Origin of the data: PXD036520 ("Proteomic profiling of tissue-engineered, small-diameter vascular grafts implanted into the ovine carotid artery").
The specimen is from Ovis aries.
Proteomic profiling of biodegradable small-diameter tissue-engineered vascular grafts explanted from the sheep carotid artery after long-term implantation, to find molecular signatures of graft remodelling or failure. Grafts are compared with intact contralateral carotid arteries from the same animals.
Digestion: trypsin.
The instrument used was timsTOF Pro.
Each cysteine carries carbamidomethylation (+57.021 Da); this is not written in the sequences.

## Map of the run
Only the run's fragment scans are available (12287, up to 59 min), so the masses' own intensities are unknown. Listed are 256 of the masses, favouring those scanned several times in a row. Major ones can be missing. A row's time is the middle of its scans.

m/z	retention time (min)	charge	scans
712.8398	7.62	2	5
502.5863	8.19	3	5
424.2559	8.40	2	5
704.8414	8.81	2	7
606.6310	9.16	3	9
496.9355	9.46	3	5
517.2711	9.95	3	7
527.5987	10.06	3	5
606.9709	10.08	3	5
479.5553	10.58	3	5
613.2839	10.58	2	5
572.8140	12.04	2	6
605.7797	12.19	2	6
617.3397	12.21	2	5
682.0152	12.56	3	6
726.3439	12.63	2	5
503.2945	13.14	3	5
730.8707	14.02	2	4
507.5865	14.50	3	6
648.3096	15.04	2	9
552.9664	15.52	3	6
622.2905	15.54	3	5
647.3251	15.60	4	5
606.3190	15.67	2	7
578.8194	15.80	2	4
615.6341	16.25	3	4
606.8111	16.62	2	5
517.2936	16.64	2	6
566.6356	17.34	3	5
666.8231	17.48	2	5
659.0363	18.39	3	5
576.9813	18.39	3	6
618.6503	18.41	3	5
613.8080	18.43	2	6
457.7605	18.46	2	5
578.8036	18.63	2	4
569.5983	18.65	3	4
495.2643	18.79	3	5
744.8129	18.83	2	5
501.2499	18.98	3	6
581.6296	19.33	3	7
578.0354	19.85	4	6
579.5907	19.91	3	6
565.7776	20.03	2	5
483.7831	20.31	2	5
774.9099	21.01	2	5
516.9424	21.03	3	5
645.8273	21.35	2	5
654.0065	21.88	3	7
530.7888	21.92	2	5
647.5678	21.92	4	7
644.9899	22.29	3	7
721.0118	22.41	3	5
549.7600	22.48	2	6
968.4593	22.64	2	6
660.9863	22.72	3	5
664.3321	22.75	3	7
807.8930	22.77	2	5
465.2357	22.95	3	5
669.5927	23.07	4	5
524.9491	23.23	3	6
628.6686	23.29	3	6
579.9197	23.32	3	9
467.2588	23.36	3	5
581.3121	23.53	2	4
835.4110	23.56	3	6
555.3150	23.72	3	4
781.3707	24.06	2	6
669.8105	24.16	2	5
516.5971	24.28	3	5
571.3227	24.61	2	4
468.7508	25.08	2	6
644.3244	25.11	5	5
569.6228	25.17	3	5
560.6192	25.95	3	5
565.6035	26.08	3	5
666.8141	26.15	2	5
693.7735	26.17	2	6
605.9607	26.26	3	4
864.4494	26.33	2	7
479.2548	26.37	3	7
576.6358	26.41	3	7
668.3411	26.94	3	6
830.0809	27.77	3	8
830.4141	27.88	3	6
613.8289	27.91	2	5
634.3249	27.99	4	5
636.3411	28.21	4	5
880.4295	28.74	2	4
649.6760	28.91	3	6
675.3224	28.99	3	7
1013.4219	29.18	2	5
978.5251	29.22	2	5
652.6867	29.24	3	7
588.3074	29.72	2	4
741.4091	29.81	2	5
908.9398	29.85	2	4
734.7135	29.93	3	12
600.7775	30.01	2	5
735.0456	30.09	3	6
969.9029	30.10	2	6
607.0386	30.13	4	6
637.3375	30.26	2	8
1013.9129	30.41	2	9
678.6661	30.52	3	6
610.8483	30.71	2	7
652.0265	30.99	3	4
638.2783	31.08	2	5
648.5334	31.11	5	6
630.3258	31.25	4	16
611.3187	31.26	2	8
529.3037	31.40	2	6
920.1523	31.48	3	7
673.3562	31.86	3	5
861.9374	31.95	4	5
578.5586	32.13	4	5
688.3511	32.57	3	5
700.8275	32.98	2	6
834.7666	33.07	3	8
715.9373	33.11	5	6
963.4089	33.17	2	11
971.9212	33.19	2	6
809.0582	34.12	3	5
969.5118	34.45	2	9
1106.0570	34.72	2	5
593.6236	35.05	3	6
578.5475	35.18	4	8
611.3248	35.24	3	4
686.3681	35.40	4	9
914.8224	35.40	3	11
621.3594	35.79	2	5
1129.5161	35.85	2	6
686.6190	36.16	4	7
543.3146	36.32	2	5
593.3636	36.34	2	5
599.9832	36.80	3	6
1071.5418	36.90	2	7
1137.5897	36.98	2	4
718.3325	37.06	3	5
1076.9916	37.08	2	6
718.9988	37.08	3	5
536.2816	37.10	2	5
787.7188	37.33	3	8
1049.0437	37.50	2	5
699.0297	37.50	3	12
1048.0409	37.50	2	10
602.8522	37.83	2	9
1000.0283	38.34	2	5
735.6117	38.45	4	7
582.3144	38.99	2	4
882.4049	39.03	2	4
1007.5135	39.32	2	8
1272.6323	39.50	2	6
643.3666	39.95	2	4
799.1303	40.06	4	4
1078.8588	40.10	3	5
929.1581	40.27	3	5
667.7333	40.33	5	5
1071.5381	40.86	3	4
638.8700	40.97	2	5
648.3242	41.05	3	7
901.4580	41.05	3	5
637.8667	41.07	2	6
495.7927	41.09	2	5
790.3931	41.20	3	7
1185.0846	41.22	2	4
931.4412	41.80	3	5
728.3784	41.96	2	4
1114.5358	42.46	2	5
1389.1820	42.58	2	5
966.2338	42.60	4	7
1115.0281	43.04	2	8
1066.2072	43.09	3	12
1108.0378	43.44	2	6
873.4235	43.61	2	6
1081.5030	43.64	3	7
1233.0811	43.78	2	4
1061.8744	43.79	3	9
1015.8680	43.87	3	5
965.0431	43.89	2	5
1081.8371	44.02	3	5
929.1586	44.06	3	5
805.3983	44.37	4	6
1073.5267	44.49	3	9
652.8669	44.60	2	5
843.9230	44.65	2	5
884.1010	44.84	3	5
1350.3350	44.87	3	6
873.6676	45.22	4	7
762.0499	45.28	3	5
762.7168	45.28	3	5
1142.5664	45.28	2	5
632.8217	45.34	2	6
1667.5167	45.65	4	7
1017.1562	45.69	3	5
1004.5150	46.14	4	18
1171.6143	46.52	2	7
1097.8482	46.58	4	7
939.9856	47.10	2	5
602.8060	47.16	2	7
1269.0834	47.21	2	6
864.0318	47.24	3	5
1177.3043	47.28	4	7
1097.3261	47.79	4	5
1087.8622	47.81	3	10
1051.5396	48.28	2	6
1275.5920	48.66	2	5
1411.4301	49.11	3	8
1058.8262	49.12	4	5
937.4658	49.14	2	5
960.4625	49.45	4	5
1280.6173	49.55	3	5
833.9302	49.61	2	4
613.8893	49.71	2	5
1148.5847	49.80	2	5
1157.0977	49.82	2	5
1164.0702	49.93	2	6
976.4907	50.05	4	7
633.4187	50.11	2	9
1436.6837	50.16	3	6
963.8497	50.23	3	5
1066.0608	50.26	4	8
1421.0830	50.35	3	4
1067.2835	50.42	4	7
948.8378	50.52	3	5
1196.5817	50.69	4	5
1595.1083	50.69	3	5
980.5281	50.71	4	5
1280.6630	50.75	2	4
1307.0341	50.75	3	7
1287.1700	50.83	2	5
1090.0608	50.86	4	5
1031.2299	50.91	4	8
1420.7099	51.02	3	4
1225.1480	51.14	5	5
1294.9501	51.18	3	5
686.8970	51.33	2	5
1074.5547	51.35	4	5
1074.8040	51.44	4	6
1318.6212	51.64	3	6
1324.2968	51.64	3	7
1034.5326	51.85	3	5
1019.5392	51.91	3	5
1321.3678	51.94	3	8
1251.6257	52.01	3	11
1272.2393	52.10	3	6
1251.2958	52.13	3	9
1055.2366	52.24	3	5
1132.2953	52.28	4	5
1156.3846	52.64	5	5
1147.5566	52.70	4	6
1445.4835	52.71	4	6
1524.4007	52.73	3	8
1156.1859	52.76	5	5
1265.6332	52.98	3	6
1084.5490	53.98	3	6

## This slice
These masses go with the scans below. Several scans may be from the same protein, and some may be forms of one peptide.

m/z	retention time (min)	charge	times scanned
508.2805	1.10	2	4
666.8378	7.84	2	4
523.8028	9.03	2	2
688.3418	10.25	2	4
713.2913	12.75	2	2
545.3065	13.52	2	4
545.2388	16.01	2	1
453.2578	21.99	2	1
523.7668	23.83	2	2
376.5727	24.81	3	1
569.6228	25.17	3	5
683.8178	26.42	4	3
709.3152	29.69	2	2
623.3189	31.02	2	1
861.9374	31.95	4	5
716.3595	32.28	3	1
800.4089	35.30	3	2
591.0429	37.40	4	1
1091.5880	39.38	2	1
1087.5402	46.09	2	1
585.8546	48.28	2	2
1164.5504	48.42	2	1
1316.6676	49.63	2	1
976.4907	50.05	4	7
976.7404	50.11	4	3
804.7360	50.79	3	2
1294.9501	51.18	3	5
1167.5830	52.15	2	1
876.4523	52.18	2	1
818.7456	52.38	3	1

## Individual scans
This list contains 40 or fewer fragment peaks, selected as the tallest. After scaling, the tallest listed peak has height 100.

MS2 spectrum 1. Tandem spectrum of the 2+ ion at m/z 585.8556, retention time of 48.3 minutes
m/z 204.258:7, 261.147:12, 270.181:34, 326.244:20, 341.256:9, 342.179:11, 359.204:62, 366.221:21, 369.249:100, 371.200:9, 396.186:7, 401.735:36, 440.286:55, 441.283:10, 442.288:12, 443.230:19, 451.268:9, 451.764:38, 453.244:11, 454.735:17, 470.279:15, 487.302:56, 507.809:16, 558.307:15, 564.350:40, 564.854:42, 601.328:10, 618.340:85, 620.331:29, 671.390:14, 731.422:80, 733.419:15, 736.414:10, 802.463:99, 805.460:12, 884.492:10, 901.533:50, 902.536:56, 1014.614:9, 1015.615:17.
Fragment assignments:
y3 +PSR	359.204
y4 +K	487.302
y5 +M	618.340
y6 +L	731.422
y6^2	366.221
y7 +A	802.463
y7^2	401.735
y8 +V	901.533
y8^2	451.268
y9 +I	1014.614
y9^2	507.809
b2 +[Carbamyl]-LI	270.181
b3 +V	369.249
b4 +A	440.286
y3-17	342.179
y4-17	470.279
y8-17	884.492
a3	341.256
y8 iso1	902.536
ID: [Carbamyl]-LIVALMKPSR (90%)

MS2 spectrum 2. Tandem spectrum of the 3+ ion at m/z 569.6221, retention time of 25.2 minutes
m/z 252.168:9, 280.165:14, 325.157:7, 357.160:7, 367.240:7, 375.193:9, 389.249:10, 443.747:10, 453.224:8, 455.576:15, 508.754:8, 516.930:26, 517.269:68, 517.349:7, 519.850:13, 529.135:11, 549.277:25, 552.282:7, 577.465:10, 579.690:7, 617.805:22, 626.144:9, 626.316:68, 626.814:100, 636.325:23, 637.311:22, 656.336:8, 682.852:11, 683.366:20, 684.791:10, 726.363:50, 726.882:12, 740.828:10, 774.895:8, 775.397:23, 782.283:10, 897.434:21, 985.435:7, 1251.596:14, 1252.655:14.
Fragment assignments:
y3 +LTR	389.249
y4 +C	549.277
y5 +S	636.325
y7 +NF	897.434
y10 +PKE	1251.596
y10^2	626.316
y11^2 +I	682.852
y12^2 +S	726.363
y13^2 +P	774.895
y13^3	516.930
y10-17^2	617.805
b4-18	325.157
y10^2 iso1	626.814
ID: SAPSIPKENFSCLTR (99%)

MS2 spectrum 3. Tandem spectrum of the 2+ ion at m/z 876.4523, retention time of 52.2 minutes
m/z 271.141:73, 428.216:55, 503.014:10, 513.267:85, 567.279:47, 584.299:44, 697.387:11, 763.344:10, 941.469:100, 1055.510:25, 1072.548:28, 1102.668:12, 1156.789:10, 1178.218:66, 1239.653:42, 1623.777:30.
Fragment assignments:
y9	941.469
y10 +N	1055.510
y12 +AI	1239.653
b2 +[Carbamyl]-LN	271.141
b4 +LE	513.267
b5 +A	584.299
b6 +I	697.387
b5-17	567.279
int. NLEA	428.216
ID: [Carbamyl]-LNLEAINYLAAGGDFK (40%)

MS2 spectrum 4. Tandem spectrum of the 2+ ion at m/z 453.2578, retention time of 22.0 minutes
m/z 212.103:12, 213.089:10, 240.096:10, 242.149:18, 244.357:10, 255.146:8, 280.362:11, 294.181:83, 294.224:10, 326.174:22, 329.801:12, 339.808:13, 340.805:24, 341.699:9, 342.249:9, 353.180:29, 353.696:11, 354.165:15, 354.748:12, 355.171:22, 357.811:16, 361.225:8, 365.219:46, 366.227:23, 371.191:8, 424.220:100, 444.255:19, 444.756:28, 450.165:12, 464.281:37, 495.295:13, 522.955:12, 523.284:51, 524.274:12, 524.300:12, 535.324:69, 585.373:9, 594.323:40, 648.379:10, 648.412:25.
Fragment assignments:
y2 +FK	294.181
y3 +A	365.219
y4 +V	464.281
y5 +A	535.324
y6 +I	648.412
b3 +QEI	371.191
b2-18	240.096
b3-18	353.180
b3-17	354.165
b4-18	424.220
b5-18	523.284
b5-17	524.274
b6-18	594.323
precursor-18^2	444.255
int. AVA	242.149
ID: QEIAVAFK (99%)

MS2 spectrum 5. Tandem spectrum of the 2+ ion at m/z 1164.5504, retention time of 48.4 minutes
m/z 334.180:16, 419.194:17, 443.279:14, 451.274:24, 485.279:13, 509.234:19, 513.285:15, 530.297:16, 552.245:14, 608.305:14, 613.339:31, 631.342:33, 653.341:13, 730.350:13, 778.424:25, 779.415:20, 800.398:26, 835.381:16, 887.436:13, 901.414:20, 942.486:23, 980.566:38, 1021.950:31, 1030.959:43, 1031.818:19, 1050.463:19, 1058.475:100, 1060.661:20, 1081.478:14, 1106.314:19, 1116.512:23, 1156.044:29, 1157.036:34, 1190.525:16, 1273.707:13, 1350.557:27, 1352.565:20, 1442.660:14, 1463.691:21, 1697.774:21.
Fragment assignments:
y3 +YIR	451.274
y6 +FSD	800.398
y7 +S	887.436
y10 +DTS	1190.525
y11 +C	1350.557
y14 +FSI	1697.774
y18^2	1058.475
b5	530.297
b6 +T	631.342
b7 +F	778.424
b6-18	613.339
precursor-17^2	1156.044
int. GPYT	419.194
ID: VLGPYTFSICDTSSFSDYIR (90%)

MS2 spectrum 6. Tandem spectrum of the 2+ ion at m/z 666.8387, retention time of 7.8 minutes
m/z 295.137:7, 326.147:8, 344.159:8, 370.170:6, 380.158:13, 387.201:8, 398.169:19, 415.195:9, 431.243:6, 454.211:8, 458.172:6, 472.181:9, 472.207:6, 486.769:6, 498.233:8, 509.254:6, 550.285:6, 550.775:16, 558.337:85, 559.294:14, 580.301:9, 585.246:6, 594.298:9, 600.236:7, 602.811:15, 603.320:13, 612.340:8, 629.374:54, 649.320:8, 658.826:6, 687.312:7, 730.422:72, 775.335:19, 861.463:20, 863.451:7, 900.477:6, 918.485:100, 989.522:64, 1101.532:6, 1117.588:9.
Fragment assignments:
y5	558.337
y6 +A	629.374
y7 +T	730.422
y8 +M	861.463
y9 +G	918.485
y10 +A	989.522
y11 +Q	1117.588
y11^2	559.294
y12^2 +S	602.811
b4	344.159
b5 +A	415.195
b9	775.335
y9-18	900.477
y11-18^2	550.285
y11-17^2	550.775
y12-17^2	594.298
b4-18	326.147
b5-17	398.169
b6-18	454.211
b7-18	585.246
a5	387.201
ID: GASQAGMTAPGTKR (99%)

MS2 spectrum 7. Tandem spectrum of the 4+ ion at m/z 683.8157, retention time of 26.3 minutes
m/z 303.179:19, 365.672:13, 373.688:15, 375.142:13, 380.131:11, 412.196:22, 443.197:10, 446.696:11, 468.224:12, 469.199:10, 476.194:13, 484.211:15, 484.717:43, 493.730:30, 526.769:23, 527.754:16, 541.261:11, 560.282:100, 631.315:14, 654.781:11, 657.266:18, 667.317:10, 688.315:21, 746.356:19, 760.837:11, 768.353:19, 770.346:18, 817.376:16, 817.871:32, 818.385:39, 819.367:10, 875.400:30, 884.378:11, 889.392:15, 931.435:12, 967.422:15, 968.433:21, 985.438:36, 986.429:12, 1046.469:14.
Fragment assignments:
y2 +QR	303.179
y5 +GAE	560.282
y6 +W	746.356
y6^2	373.688
y9 +GGA	931.435
y10 +D	1046.469
y13^2 +NSK	688.315
y15^2 +VC	817.871
b6	657.266
b7 +I	770.346
b8 +N	884.378
b9 +T	985.438
b9-18	967.422
b9-18^2	484.211
b9-17^2	484.717
b10-17^2	541.261
ID: FEAHGDINTIVCNSKDGGAWGAEQR (90%)

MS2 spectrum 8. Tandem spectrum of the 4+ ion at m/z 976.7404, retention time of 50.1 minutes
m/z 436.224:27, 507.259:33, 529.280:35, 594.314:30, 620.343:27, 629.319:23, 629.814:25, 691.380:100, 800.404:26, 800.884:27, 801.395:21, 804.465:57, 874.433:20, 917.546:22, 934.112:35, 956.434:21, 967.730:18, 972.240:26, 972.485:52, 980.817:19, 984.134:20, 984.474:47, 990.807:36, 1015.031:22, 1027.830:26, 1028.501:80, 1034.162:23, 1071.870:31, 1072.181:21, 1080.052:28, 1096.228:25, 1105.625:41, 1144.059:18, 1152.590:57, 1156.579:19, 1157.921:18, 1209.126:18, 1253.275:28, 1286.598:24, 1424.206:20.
Fragment assignments:
y4	436.224
y5 +A	507.259
y6 +L	620.343
y7 +A	691.380
y8 +L	804.465
y9 +L	917.546
y11 +ST	1105.625
y21^2	1152.590
y22^2 +L	1209.126
y26^2	1424.206
b9^2	529.280
b11^2 +EA	629.319
b14^2 +N[Deamidated]DL	800.884
b15^2 +F	874.433
b22^2	1286.598
b27^3	1034.162
b28^3 +L	1071.870
b34^3	1253.275
y21-17^2	1144.059
precursor-18^4	972.240
precursor-17^4	972.485
ID: YGVKPHDIFEAN[Deamidated]DLFENTNHTQVQSTLLALASMAK (45%); YGVKPHDIFEANDLFENTNHTQVQSTLLALASMAK with an M+1 precursor (35%)

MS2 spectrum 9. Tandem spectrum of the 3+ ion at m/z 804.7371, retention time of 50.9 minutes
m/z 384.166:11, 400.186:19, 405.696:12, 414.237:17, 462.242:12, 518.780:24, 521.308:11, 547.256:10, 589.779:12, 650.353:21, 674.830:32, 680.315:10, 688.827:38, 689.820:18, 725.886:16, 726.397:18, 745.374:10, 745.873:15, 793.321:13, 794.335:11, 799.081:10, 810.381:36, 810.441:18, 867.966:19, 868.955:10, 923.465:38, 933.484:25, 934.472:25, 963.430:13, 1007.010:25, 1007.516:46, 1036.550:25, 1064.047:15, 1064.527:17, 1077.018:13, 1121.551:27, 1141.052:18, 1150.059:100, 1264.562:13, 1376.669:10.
Fragment assignments:
y4	521.308
y5 +E	650.353
y6 +C	810.381
y6^2	405.696
y7 +L	923.465
y7^2	462.242
y8 +I	1036.550
y8^2	518.780
y14^2	810.441
y15^2 +D	867.966
y16^2 +M	933.484
y17^2 +F	1007.010
y18^2 +N[Deamidated]	1064.527
y19^2 +N	1121.551
y20^2 +G	1150.059
b4	400.186
b5 +F	547.256
b7 +MD	793.321
b9 +GL	963.430
b13	1376.669
b13^2	688.827
b14^2 +I	745.374
y20-18^2	1141.052
b13-17^2	680.315
int. DGLK	414.237
b14^2 iso1	745.873
y17^2 iso1	1007.516
ID: IGNN[Deamidated]FMDGLKDGIILCEFINK (70%); IGN[Deamidated]NFMDGLKDGIILCEFINK (25%)

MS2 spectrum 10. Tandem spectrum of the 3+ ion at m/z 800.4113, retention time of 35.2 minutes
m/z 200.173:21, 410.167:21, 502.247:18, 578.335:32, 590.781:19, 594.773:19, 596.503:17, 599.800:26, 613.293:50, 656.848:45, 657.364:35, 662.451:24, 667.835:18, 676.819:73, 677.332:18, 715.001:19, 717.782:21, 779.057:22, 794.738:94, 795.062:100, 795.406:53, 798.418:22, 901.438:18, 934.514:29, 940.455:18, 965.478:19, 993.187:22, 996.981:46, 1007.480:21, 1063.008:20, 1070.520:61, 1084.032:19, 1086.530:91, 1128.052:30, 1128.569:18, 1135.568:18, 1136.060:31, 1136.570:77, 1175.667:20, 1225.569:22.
Fragment assignments:
y5	578.335
y8 +ENI	934.514
y11^2 +HQL	656.848
y18^2	1086.530
y19^2 +V	1136.060
b8	901.438
b11^2 +WHQ	676.819
b17^2	996.981
b18^2 +F	1070.520
a2	200.173
precursor-17^3	794.738
y19^2 iso1	1136.570
ID: KVNESTQNWHQLENIGNFIK (90%)

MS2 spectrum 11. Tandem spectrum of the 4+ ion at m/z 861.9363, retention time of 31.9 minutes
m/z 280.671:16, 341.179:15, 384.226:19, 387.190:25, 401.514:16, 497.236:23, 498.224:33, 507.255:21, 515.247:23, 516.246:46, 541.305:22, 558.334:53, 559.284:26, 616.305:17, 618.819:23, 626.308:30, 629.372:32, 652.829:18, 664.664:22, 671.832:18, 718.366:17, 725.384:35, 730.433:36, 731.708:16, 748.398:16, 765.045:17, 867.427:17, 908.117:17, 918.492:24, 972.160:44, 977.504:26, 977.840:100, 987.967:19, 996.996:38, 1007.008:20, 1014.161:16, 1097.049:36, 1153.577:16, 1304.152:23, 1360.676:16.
Compared with scan 6, the neutral mass is about 2112.05 Da heavier. The peaks in common include that scan's y5, y6, y7, y9 and y11^2.
Fragment assignments:
y5	558.334
y6 +A	629.372
y7 +T	730.433
y9 +GM	918.492
y11^2 +QA	559.284
y20^3	664.664
y27^2	1360.676
y29^3 +PL	977.504
b4	387.190
b5 +Q	515.247
b7 +PL	725.384
y5-17	541.305
y20-17^2	987.967
b5-18	497.236
b5-17	498.224
int. PGTK	384.226
ID: LGTDQPLDQATISLQMGTNKGASQAGMTAPGTKR (90%)

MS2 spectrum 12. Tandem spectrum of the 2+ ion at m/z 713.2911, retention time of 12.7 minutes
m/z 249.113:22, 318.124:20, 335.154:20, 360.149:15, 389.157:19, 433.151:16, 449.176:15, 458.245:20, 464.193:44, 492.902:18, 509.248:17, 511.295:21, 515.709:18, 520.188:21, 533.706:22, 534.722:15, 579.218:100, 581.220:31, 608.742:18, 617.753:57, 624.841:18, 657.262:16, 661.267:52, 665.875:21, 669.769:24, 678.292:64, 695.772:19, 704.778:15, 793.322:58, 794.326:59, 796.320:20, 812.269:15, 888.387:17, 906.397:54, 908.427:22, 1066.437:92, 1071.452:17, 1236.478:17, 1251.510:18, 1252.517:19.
Fragment assignments:
y2 +CR	335.154
y3 +E	464.193
y4 +D	579.218
y5 +V	678.292
y6 +D	793.322
y7 +L	906.397
y8 +C	1066.437
y10 +GQ	1251.510
y11^2 +S	669.769
b4	360.149
b5 +C	520.188
y2-17	318.124
y5-17	661.267
y7-18	888.387
y10-17^2	617.753
precursor-17^2	704.778
int. SGQC	433.151
y6 iso1	794.326
y10 iso1	1252.517
ID: SSGQCLDVDECR (99%)

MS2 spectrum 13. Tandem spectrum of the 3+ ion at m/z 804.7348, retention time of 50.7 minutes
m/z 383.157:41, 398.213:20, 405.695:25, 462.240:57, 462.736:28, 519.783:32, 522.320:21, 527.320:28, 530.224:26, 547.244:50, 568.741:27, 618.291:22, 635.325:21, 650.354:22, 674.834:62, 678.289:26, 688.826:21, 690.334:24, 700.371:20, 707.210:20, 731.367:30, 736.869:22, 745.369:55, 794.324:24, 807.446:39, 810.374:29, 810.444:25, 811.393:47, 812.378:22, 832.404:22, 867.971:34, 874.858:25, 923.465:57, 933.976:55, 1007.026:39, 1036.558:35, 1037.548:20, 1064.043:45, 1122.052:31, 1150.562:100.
Fragment assignments:
y5	650.354
y6 +C	810.374
y6^2	405.695
y7 +L	923.465
y7^2	462.240
y8 +I	1036.558
y14^2	810.444
y15^2 +D	867.971
y17^2 +FM	1007.026
y18^2 +N	1064.043
b5	547.244
b6 +M	678.289
b13^2	688.826
b14^2 +I	745.369
b4-17	383.157
b5-17	530.224
b14-17^2	736.869
ID: IGN[Deamidated]NFMDGLKDGIILCEFINK (70%); IGNN[Deamidated]FMDGLKDGIILCEFINK (10%)

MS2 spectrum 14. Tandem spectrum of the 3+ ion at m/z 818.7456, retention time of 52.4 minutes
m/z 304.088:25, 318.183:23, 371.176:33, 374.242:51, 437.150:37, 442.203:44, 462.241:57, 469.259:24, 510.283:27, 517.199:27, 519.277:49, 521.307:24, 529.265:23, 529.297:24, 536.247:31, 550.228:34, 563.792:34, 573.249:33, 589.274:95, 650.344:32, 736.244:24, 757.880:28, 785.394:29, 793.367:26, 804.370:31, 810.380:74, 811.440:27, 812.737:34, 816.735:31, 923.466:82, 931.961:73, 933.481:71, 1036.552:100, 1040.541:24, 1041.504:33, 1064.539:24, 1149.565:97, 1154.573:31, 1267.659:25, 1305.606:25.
Fragment assignments:
y3 +INK	374.242
y4 +F	521.307
y5 +E	650.344
y6 +C	810.380
y7 +L	923.466
y7^2	462.241
y8 +I	1036.552
y16^2	933.481
y20^2	1149.565
b4	442.203
b5 +F	589.274
b12	1305.606
b20^2	1154.573
y6-17	793.367
b14-17^2	757.880
precursor-18^3	812.737
int. CEF	437.150
ID: [Carbamyl]-IGNNFMDGLKDGIILCEFINK (90%)

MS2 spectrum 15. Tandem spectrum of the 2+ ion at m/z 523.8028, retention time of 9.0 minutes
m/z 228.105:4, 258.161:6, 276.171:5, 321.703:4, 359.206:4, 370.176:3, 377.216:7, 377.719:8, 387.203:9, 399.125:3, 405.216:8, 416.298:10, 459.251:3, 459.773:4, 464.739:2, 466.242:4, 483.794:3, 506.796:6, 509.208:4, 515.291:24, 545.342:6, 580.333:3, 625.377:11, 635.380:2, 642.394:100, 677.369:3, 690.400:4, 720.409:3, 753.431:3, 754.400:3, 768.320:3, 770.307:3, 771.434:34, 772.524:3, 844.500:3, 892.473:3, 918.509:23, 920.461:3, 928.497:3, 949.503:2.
Fragment assignments:
y3 +KLR	416.298
y4 +E	545.342
y5 +P	642.394
y5^2	321.703
y6 +E	771.434
y7 +F	918.509
b2 +KF	276.171
b3 +E	405.216
y5-17	625.377
y6-18	753.431
y6-17	754.400
b2-18	258.161
b3-18	387.203
a3	377.216
precursor-17^2	515.291
ID: KFEPEKLR (99%)

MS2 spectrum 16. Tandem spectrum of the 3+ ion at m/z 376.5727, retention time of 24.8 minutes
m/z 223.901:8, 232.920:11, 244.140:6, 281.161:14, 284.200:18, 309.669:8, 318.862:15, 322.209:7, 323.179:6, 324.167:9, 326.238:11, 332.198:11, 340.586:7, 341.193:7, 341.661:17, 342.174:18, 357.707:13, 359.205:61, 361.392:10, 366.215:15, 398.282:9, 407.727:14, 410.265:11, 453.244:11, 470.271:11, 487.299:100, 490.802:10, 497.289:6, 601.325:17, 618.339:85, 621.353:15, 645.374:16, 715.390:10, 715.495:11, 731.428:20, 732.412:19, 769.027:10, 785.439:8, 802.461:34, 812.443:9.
Relative to scan 1, the neutral mass is about 43.00 Da lighter. Recurring here: scan 1's y3, y4, y5, y6, y6^2 and y7.
Fragment assignments:
y3 +PSR	359.205
y4 +K	487.299
y5 +M	618.339
y5^2	309.669
y6 +L	731.428
y6^2	366.215
y7 +A	802.461
b3 +LIV	326.238
y2-18	244.140
y3-18	341.193
y3-17	342.174
y4-17	470.271
y6-17^2	357.707
y7-17	785.439
ID: LIVALMKPSR (99%)

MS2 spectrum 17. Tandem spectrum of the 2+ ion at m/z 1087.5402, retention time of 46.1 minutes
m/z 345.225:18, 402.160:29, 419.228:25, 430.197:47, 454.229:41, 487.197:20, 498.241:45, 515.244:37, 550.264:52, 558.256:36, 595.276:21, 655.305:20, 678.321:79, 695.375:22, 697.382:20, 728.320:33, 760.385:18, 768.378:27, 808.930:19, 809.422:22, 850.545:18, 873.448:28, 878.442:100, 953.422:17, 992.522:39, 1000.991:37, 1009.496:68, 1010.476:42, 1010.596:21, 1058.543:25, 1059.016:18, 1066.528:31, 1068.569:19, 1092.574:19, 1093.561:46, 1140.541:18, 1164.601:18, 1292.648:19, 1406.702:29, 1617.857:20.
Fragment assignments:
y4	419.228
y5 +M	550.264
y6 +Q	678.321
y8 +SL	878.442
y10 +TI	1092.574
y13 +DQA	1406.702
y14^2 +L	760.385
y15^2 +P	808.930
y19^2	1009.496
b4	430.197
b5 +Q	558.256
b6 +P	655.305
b7 +L	768.378
y19-17^2	1000.991
int. GTDQ	402.160
int. DQPL	454.229
ID: [Carbamyl]-LGTDQPLDQATISLQMGTNK (90%)

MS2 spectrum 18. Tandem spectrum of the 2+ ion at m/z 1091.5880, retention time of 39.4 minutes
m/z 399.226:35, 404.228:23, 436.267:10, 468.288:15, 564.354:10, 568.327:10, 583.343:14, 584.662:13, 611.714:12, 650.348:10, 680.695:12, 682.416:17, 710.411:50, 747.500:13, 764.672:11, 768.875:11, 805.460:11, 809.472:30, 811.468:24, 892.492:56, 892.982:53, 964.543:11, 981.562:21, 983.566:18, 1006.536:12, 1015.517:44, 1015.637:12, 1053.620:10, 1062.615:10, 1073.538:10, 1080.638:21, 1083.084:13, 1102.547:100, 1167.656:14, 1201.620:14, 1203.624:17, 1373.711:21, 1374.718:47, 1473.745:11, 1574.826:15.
Fragment assignments:
y3 +TQR	404.228
y10	1015.517
y11 +S	1102.547
y12 +V	1201.620
y14 +TA	1373.711
y18^2	892.492
y20^2 +EV	1006.536
b4	399.226
b7 +PIT	710.411
b8 +V	809.472
b10 +TA	981.562
b11 +V	1080.638
b12 +S	1167.656
b11-18	1062.615
a7	682.416
precursor-17^2	1083.084
int. PITVTA	583.343
ID: LGEVPITVTAVSPAASDAVTQR (90%)

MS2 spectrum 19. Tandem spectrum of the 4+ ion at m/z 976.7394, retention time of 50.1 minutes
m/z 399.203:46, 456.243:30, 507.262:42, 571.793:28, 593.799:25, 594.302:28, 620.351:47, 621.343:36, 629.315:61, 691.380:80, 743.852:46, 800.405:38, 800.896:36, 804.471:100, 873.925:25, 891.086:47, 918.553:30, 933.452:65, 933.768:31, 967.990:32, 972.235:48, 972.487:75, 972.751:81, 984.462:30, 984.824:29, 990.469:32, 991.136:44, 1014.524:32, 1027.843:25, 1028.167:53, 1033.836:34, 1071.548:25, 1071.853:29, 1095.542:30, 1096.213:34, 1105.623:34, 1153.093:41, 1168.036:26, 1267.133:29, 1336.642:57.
Fragment assignments:
y5	507.262
y6 +L	620.351
y7 +A	691.380
y8 +L	804.471
y11 +STL	1105.623
y19^2	1014.524
b7^2	399.203
b10^2 +IFE	593.799
b11^2 +A	629.315
b13^2 +ND	743.852
b14^2 +L	800.405
b15^2 +F	873.925
b24^3	933.452
b27^3 +STL	1033.836
precursor-17^4	972.235
b10^2 iso1	594.302
precursor-17^4 iso1	972.487
ID: YGVKPHDIFEANDLFENTNHTQVQSTLLALASMAK with an M+1 precursor (45%); YGVKPHDIFEANDLFENTN[Deamidated]HTQVQSTLLALASMAK (15%); YGVKPHDIFEANDLFEN[Deamidated]TNHTQVQSTLLALASMAK (10%); YGVKPHDIFEANDLFENTNHTQVQ[Deamidated]STLLALASMAK (5%)

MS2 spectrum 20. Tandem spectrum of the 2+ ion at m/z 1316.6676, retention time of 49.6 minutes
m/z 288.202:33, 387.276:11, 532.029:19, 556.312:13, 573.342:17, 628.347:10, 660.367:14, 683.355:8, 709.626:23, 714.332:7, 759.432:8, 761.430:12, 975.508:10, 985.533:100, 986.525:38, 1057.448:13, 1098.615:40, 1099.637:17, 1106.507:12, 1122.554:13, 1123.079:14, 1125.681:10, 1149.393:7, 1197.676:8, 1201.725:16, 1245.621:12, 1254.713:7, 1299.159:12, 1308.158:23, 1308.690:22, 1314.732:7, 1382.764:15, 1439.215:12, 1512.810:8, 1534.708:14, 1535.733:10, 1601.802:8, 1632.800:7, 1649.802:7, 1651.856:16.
Fragment assignments:
y2 +IR	288.202
y3 +V	387.276
y7	759.432
y9 +PE	985.533
y10 +L	1098.615
y11 +V	1197.676
y12 +G	1254.713
y13 +Q	1382.764
y21^2	1122.554
b5	573.342
b6 +S	660.367
b14	1534.708
b5-17	556.312
precursor-17^2	1308.158
ID: QLFALSCTAEEQGVLPEDLSGVIR (90%)

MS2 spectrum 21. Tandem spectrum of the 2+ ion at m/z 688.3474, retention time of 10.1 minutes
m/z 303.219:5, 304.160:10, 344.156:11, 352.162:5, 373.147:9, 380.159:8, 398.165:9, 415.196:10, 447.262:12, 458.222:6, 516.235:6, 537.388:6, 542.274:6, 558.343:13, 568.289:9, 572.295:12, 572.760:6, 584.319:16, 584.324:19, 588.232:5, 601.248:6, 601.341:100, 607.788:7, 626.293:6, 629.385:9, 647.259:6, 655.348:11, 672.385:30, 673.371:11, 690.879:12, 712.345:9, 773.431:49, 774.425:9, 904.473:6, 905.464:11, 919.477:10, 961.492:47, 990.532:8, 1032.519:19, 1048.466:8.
Compared with scan 6, the neutral mass is about 43.02 Da heavier. Recurring here: that scan's b4 and b5. Shifted by that mass: scan 6's y5 to 601.341, y6 to 672.385, y7 to 773.431, y8 to 904.473, y9 to 961.492.
Fragment assignments:
y3 +TK[Carbamyl]R	447.262
y5 +PG	601.341
y6 +A	672.385
y7 +T	773.431
y8 +M	904.473
y9 +G	961.492
y10 +A	1032.519
b4	344.156
b5 +A	415.196
y5-17	584.319
y6-17	655.348
b5-17	398.165
ID: GASQAGMTAPGTK[Carbamyl]R (85%)

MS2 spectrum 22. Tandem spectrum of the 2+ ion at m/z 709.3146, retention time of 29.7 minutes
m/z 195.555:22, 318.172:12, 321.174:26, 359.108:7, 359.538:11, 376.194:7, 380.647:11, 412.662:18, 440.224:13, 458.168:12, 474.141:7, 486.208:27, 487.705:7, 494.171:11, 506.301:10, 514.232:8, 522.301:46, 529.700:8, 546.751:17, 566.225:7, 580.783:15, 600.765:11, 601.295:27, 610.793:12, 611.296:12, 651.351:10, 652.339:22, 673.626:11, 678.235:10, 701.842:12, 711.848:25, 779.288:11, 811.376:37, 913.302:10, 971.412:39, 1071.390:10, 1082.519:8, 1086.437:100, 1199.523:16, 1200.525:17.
Fragment assignments:
y4	522.301
y5 +E	651.351
y6 +C	811.376
y7 +C	971.412
y7^2	486.208
y8 +D	1086.437
y9 +L	1199.523
y9 iso1	1200.525
ID: AFLDCCEYIAR (99%)

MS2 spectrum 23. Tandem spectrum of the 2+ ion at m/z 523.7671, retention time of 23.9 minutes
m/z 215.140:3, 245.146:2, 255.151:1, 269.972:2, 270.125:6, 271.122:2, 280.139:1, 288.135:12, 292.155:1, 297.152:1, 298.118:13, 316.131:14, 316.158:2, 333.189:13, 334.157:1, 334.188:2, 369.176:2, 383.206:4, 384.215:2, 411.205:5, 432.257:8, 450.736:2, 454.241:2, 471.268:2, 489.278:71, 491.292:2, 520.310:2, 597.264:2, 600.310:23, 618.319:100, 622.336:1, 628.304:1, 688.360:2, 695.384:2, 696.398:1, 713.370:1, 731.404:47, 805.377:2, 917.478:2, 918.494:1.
Fragment assignments:
y3 +TGR	333.189
y4 +V	432.257
y5 +G	489.278
y5^2	245.146
y6 +E	618.319
y7 +I	731.404
y8 +W	917.478
b2 +EW	316.131
y3-17	316.158
y5-18	471.268
y6-18	600.310
y8-17^2	450.736
b2-18	298.118
b3-18	411.205
b5-18	597.264
a2	288.135
ID: EWIEGVTGR (99%)

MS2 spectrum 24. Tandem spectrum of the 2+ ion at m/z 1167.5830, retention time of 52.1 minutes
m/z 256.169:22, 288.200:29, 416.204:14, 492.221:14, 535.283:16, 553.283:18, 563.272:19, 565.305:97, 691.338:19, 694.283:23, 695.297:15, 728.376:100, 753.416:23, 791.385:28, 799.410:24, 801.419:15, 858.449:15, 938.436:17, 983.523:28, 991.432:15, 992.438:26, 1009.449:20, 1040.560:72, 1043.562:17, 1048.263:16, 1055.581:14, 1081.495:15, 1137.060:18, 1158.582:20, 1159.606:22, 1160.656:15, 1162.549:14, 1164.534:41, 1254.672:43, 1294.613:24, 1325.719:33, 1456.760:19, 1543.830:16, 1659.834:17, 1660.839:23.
Fragment assignments:
y2 +IR	288.200
y5 +GYG	565.305
y6 +Y	728.376
y7 +A	799.410
y9 +LA	983.523
y10 +G	1040.560
y12 +TL	1254.672
y13 +A	1325.719
y14 +M	1456.760
b3 +LAA	256.169
b4 +C	416.204
b5 +F	563.272
b7 +LD	791.385
b9 +SM	1009.449
b12 +ATL	1294.613
b9-18	991.432
precursor-18^2	1158.582
ID: LAACFLDSMATLGLAAYGYGIR (99%)

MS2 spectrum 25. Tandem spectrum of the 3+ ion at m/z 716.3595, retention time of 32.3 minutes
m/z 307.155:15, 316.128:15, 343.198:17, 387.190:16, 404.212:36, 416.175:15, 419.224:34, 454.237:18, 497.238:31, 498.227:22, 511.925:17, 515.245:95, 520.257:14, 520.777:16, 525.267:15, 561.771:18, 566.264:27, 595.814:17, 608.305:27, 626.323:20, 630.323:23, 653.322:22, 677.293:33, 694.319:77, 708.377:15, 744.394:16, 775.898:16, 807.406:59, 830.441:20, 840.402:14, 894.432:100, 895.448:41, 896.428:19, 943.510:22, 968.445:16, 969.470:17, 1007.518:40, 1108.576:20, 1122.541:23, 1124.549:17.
Fragment assignments:
y4	419.224
y5 +M[Oxidation]	566.264
y6 +Q	694.319
y7 +L	807.406
y7^2	404.212
y8 +S	894.432
y9 +I	1007.518
y10 +T	1108.576
b4	387.190
b5 +Q	515.245
b8 +PLD	840.402
y6-64	630.323
y6-17	677.293
y8-64	830.441
b5-18	497.238
b5-17	498.227
b11-18	1122.541
int. DQAT	416.175
int. PLDQA	525.267
ID: LGTDQPLDQATISLQM[Oxidation]GTNK (99%)

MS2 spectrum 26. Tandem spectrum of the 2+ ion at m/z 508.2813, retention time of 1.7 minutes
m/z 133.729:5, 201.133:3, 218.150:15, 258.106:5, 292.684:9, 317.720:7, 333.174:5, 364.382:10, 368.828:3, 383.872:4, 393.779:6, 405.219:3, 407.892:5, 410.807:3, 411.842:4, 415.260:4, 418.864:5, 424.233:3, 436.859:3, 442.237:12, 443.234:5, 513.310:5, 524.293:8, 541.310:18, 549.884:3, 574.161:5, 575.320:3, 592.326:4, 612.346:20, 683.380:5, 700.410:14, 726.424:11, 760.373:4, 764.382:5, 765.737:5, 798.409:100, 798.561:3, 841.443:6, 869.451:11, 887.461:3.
Fragment assignments:
y2 +AK	218.150
y3 +D	333.174
y8	760.373
b4	442.237
b5 +V	541.310
b6 +A	612.346
b7 +A	683.380
b8 +D	798.409
b9 +A	869.451
b4-18	424.233
a5	513.310
int. AAD	258.106
ID: VRGEVAADAK (99%)

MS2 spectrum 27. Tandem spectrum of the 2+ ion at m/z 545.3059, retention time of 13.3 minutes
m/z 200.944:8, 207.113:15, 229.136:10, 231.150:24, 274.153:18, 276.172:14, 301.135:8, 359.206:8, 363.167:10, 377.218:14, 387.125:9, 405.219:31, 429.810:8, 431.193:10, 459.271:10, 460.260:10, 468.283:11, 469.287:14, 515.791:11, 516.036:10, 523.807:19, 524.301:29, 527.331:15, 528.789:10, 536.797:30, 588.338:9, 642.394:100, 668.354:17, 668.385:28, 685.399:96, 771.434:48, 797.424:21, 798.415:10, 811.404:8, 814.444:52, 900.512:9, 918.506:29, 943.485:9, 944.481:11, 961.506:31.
Relative to scan 15, this peptide measures about 43.01 Da heavier. Shared peaks include that scan's b2 and b3. Shifted by that mass: scan 15's y4 to 588.338, y5 to 685.399, y6 to 814.444, y7 to 961.506.
Fragment assignments:
y4	588.338
y5 +P	685.399
y6 +E	814.444
y7 +F	961.506
b2 +KF	276.172
b3 +E	405.219
y5-17	668.385
y6-17	797.424
y7-18	943.485
y7-17	944.481
a3	377.218
precursor-17^2	536.797
ID: KFEPEK[Carbamyl]LR (85%)

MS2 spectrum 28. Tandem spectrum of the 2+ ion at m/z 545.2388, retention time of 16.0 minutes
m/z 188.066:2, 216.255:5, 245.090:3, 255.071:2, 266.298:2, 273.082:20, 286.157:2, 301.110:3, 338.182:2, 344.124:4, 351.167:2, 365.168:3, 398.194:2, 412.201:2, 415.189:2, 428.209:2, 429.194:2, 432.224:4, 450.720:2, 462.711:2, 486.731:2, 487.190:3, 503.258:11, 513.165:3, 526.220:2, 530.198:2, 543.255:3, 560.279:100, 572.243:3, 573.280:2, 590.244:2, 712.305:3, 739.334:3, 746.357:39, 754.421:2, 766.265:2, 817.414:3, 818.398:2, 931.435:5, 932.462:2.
Compared with scan 7, the neutral mass is about 1642.77 Da lighter. Recurring here: that scan's y5, y6 and y9.
Fragment assignments:
y3 +EQR	432.224
y4 +A	503.258
y5 +G	560.279
y6 +W	746.357
y9 +GGA	931.435
b3 +[Carbamyl]-DGG	273.082
b4 +A	344.124
b5 +W	530.198
y3-17	415.189
y5-17	543.255
y6-17^2	365.168
y8-17^2	429.194
b3-18	255.071
a2	188.066
a3	245.090
ID: [Carbamyl]-DGGAWGAEQR (85%)

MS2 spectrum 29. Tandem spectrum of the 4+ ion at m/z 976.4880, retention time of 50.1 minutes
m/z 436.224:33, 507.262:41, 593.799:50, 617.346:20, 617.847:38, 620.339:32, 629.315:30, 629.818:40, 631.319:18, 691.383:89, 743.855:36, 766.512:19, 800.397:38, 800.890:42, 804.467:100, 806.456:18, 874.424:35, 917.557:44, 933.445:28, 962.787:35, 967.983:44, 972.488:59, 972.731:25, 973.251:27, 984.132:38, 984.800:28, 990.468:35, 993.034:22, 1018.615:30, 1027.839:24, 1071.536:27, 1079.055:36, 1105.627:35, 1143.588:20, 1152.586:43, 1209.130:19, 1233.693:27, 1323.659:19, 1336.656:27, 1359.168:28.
Fragment assignments:
y4	436.224
y5 +A	507.262
y6 +L	620.339
y7 +A	691.383
y8 +L	804.467
y9 +L	917.557
y10 +T	1018.615
y11 +S	1105.627
y12 +Q	1233.693
y12^2	617.346
y20^2	1079.055
y21^2 +F	1152.586
y22^2 +L	1209.130
y24^2 +ND	1323.659
y25^2 +A	1359.168
b10^2	593.799
b11^2 +A	629.315
b13^2 +ND	743.855
b14^2 +L	800.397
b24^3	933.445
b28^3	1071.536
y21-18^2	1143.588
b11^2 iso1	629.818
ID: YGVKPHDIFEANDLFENTNHTQVQSTLLALASMAK (90%)

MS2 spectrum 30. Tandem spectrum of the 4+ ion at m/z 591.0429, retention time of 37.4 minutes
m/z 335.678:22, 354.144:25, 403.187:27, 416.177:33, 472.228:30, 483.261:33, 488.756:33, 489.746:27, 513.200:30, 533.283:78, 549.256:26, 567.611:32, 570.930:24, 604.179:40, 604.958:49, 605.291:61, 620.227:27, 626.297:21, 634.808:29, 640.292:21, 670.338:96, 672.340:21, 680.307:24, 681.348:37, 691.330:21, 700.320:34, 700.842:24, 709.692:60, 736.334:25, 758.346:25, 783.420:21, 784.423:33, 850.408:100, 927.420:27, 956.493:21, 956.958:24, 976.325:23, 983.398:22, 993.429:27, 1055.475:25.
Fragment assignments:
y4	533.283
y5 +H	670.338
y5^2	335.678
y6 +L	783.420
y7^2 +C	472.228
y11^2	700.320
y14^2 +GKD	850.408
y15^3 +L	604.958
y18^3 +SLN	709.692
b5	549.256
y11-18^2	691.330
b13-18^2	700.842
int. GKDD	416.177
y15^3 iso1	605.291
ID: SFSLNLGKDDNNLCLHFNPR (90%)

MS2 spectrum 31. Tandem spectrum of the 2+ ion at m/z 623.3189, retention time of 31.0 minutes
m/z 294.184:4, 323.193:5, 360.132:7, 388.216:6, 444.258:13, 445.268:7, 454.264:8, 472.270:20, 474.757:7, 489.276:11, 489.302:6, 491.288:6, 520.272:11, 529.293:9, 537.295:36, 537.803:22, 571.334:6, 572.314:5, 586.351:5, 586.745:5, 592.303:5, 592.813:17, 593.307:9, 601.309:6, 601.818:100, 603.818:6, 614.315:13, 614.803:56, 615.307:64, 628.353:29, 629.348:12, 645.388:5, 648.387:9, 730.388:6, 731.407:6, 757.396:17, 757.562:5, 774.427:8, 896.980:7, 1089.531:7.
Fragment assignments:
y6	645.388
y6^2	323.193
y7 +E	774.427
y8^2 +I	444.258
y9^2 +W	537.295
y4-17	472.270
y5-17	571.334
y6-17	628.353
y7-17	757.396
precursor-18^2	614.315
precursor-17^2	614.803
precursor-17^2 iso1	615.307
ID: [Carbamyl]-EWIEGVTGRR (40%)

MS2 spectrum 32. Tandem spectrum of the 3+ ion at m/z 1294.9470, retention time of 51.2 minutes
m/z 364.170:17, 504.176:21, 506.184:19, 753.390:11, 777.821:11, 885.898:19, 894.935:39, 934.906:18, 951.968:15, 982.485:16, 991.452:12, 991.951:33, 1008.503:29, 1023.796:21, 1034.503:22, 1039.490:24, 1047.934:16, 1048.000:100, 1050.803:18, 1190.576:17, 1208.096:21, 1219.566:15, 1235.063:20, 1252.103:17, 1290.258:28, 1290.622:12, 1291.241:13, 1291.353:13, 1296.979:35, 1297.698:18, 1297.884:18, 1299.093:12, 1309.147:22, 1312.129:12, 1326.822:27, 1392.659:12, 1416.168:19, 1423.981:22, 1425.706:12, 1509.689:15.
Fragment assignments:
y3 +CGK	364.170
y6 +IYL	753.390
y15^2	894.935
b4	504.176
b17^2	934.906
b18^2 +L	991.452
b19^2 +L	1048.000
y25-17^2	1416.168
b19-17^2	1039.490
ID: NMEEPIALHEMDTSNGVLLPFYDPDTSIIYLCGK (60%)

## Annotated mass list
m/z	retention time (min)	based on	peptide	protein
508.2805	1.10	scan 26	VRGEVAADAK	Galectin (A0A836ABE0)
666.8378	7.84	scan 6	GASQAGMTAPGTKR	CNN1
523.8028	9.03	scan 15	KFEPEKLR	CNN1
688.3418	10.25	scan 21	GASQAGMTAPGTK[Carbamyl]R	CNN1
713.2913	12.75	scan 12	SSGQCLDVDECR	Fibulin-5 (A0A6P3TB39)
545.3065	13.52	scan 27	KFEPEK[Carbamyl]LR	CNN1
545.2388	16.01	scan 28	[Carbamyl]-DGGAWGAEQR	Galectin (A0A836ABE0)
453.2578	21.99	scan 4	QEIAVAFK	Annexin (A0A6P3TEE5)
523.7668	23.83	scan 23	EWIEGVTGR	CNN1
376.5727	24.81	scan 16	LIVALMKPSR	Annexin (A0A6P3TEE5)
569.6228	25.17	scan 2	SAPSIPKENFSCLTR	MDH1
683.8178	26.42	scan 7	FEAHGDINTIVCNSKDGGAWGAEQR	Galectin (A0A836ABE0)
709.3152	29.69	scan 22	AFLDCCEYIAR	Complement C3 (A0A836AC75)
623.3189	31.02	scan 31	[Carbamyl]-EWIEGVTGRR (only a guess)	CNN1, if the peptide is right
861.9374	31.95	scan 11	LGTDQPLDQATISLQMGTNKGASQAGMTAPGTKR	CNN1
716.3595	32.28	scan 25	LGTDQPLDQATISLQM[Oxidation]GTNK	CNN1
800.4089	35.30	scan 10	KVNESTQNWHQLENIGNFIK	CNN1
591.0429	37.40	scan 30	SFSLNLGKDDNNLCLHFNPR	Galectin (A0A836ABE0)
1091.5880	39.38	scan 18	LGEVPITVTAVSPAASDAVTQR	CD109
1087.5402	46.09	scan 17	[Carbamyl]-LGTDQPLDQATISLQMGTNK	CNN1
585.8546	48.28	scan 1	[Carbamyl]-LIVALMKPSR	Annexin (A0A6P3TEE5)
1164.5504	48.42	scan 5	VLGPYTFSICDTSSFSDYIR	UBA1
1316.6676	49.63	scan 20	QLFALSCTAEEQGVLPEDLSGVIR	GNAI2
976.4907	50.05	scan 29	YGVKPHDIFEANDLFENTNHTQVQSTLLALASMAK	CNN1
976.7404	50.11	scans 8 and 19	YGVKPHDIFEAN[Deamidated]DLFENTNHTQVQSTLLALASMAK (only a guess)	CNN1, if the peptide is right
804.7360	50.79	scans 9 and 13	IGNN[Deamidated]FMDGLKDGIILCEFINK (site uncertain)	CNN1
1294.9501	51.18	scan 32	NMEEPIALHEMDTSNGVLLPFYDPDTSIIYLCGK (uncertain)	CORO1C, if the peptide is right
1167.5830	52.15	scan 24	LAACFLDSMATLGLAAYGYGIR	PYGB (or a close relative)
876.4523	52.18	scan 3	[Carbamyl]-LNLEAINYLAAGGDFK (only a guess)	Galectin (A0A836ABE0), if the peptide is right
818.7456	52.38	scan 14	[Carbamyl]-IGNNFMDGLKDGIILCEFINK	CNN1

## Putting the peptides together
- Scans 1, 4 and 16: 2 peptides of Annexin (JEQ12_017167, A0A6P3TEE5). These scans cover residues 51-58 and 80-89 of its 321 residues.
- Scans 6, 9, 10, 11, 14, 15, 17, 21, 23, 25, 27 and 29: 8 peptides of Calponin-1 (CNN1, Q7YRL2). These scans cover residues 36-44, 46-66, 74-93, 98-132, 151-158 and 193-226 of its 297 residues. Scans 8, 13, 19 and 31 may belong here too.
- Scans 7, 26, 28 and 30: 4 peptides of Galectin (JEQ12_015116, A0A836ABE0). These scans cover residues 123-177 of its 238 residues. Scan 3 may belong here too.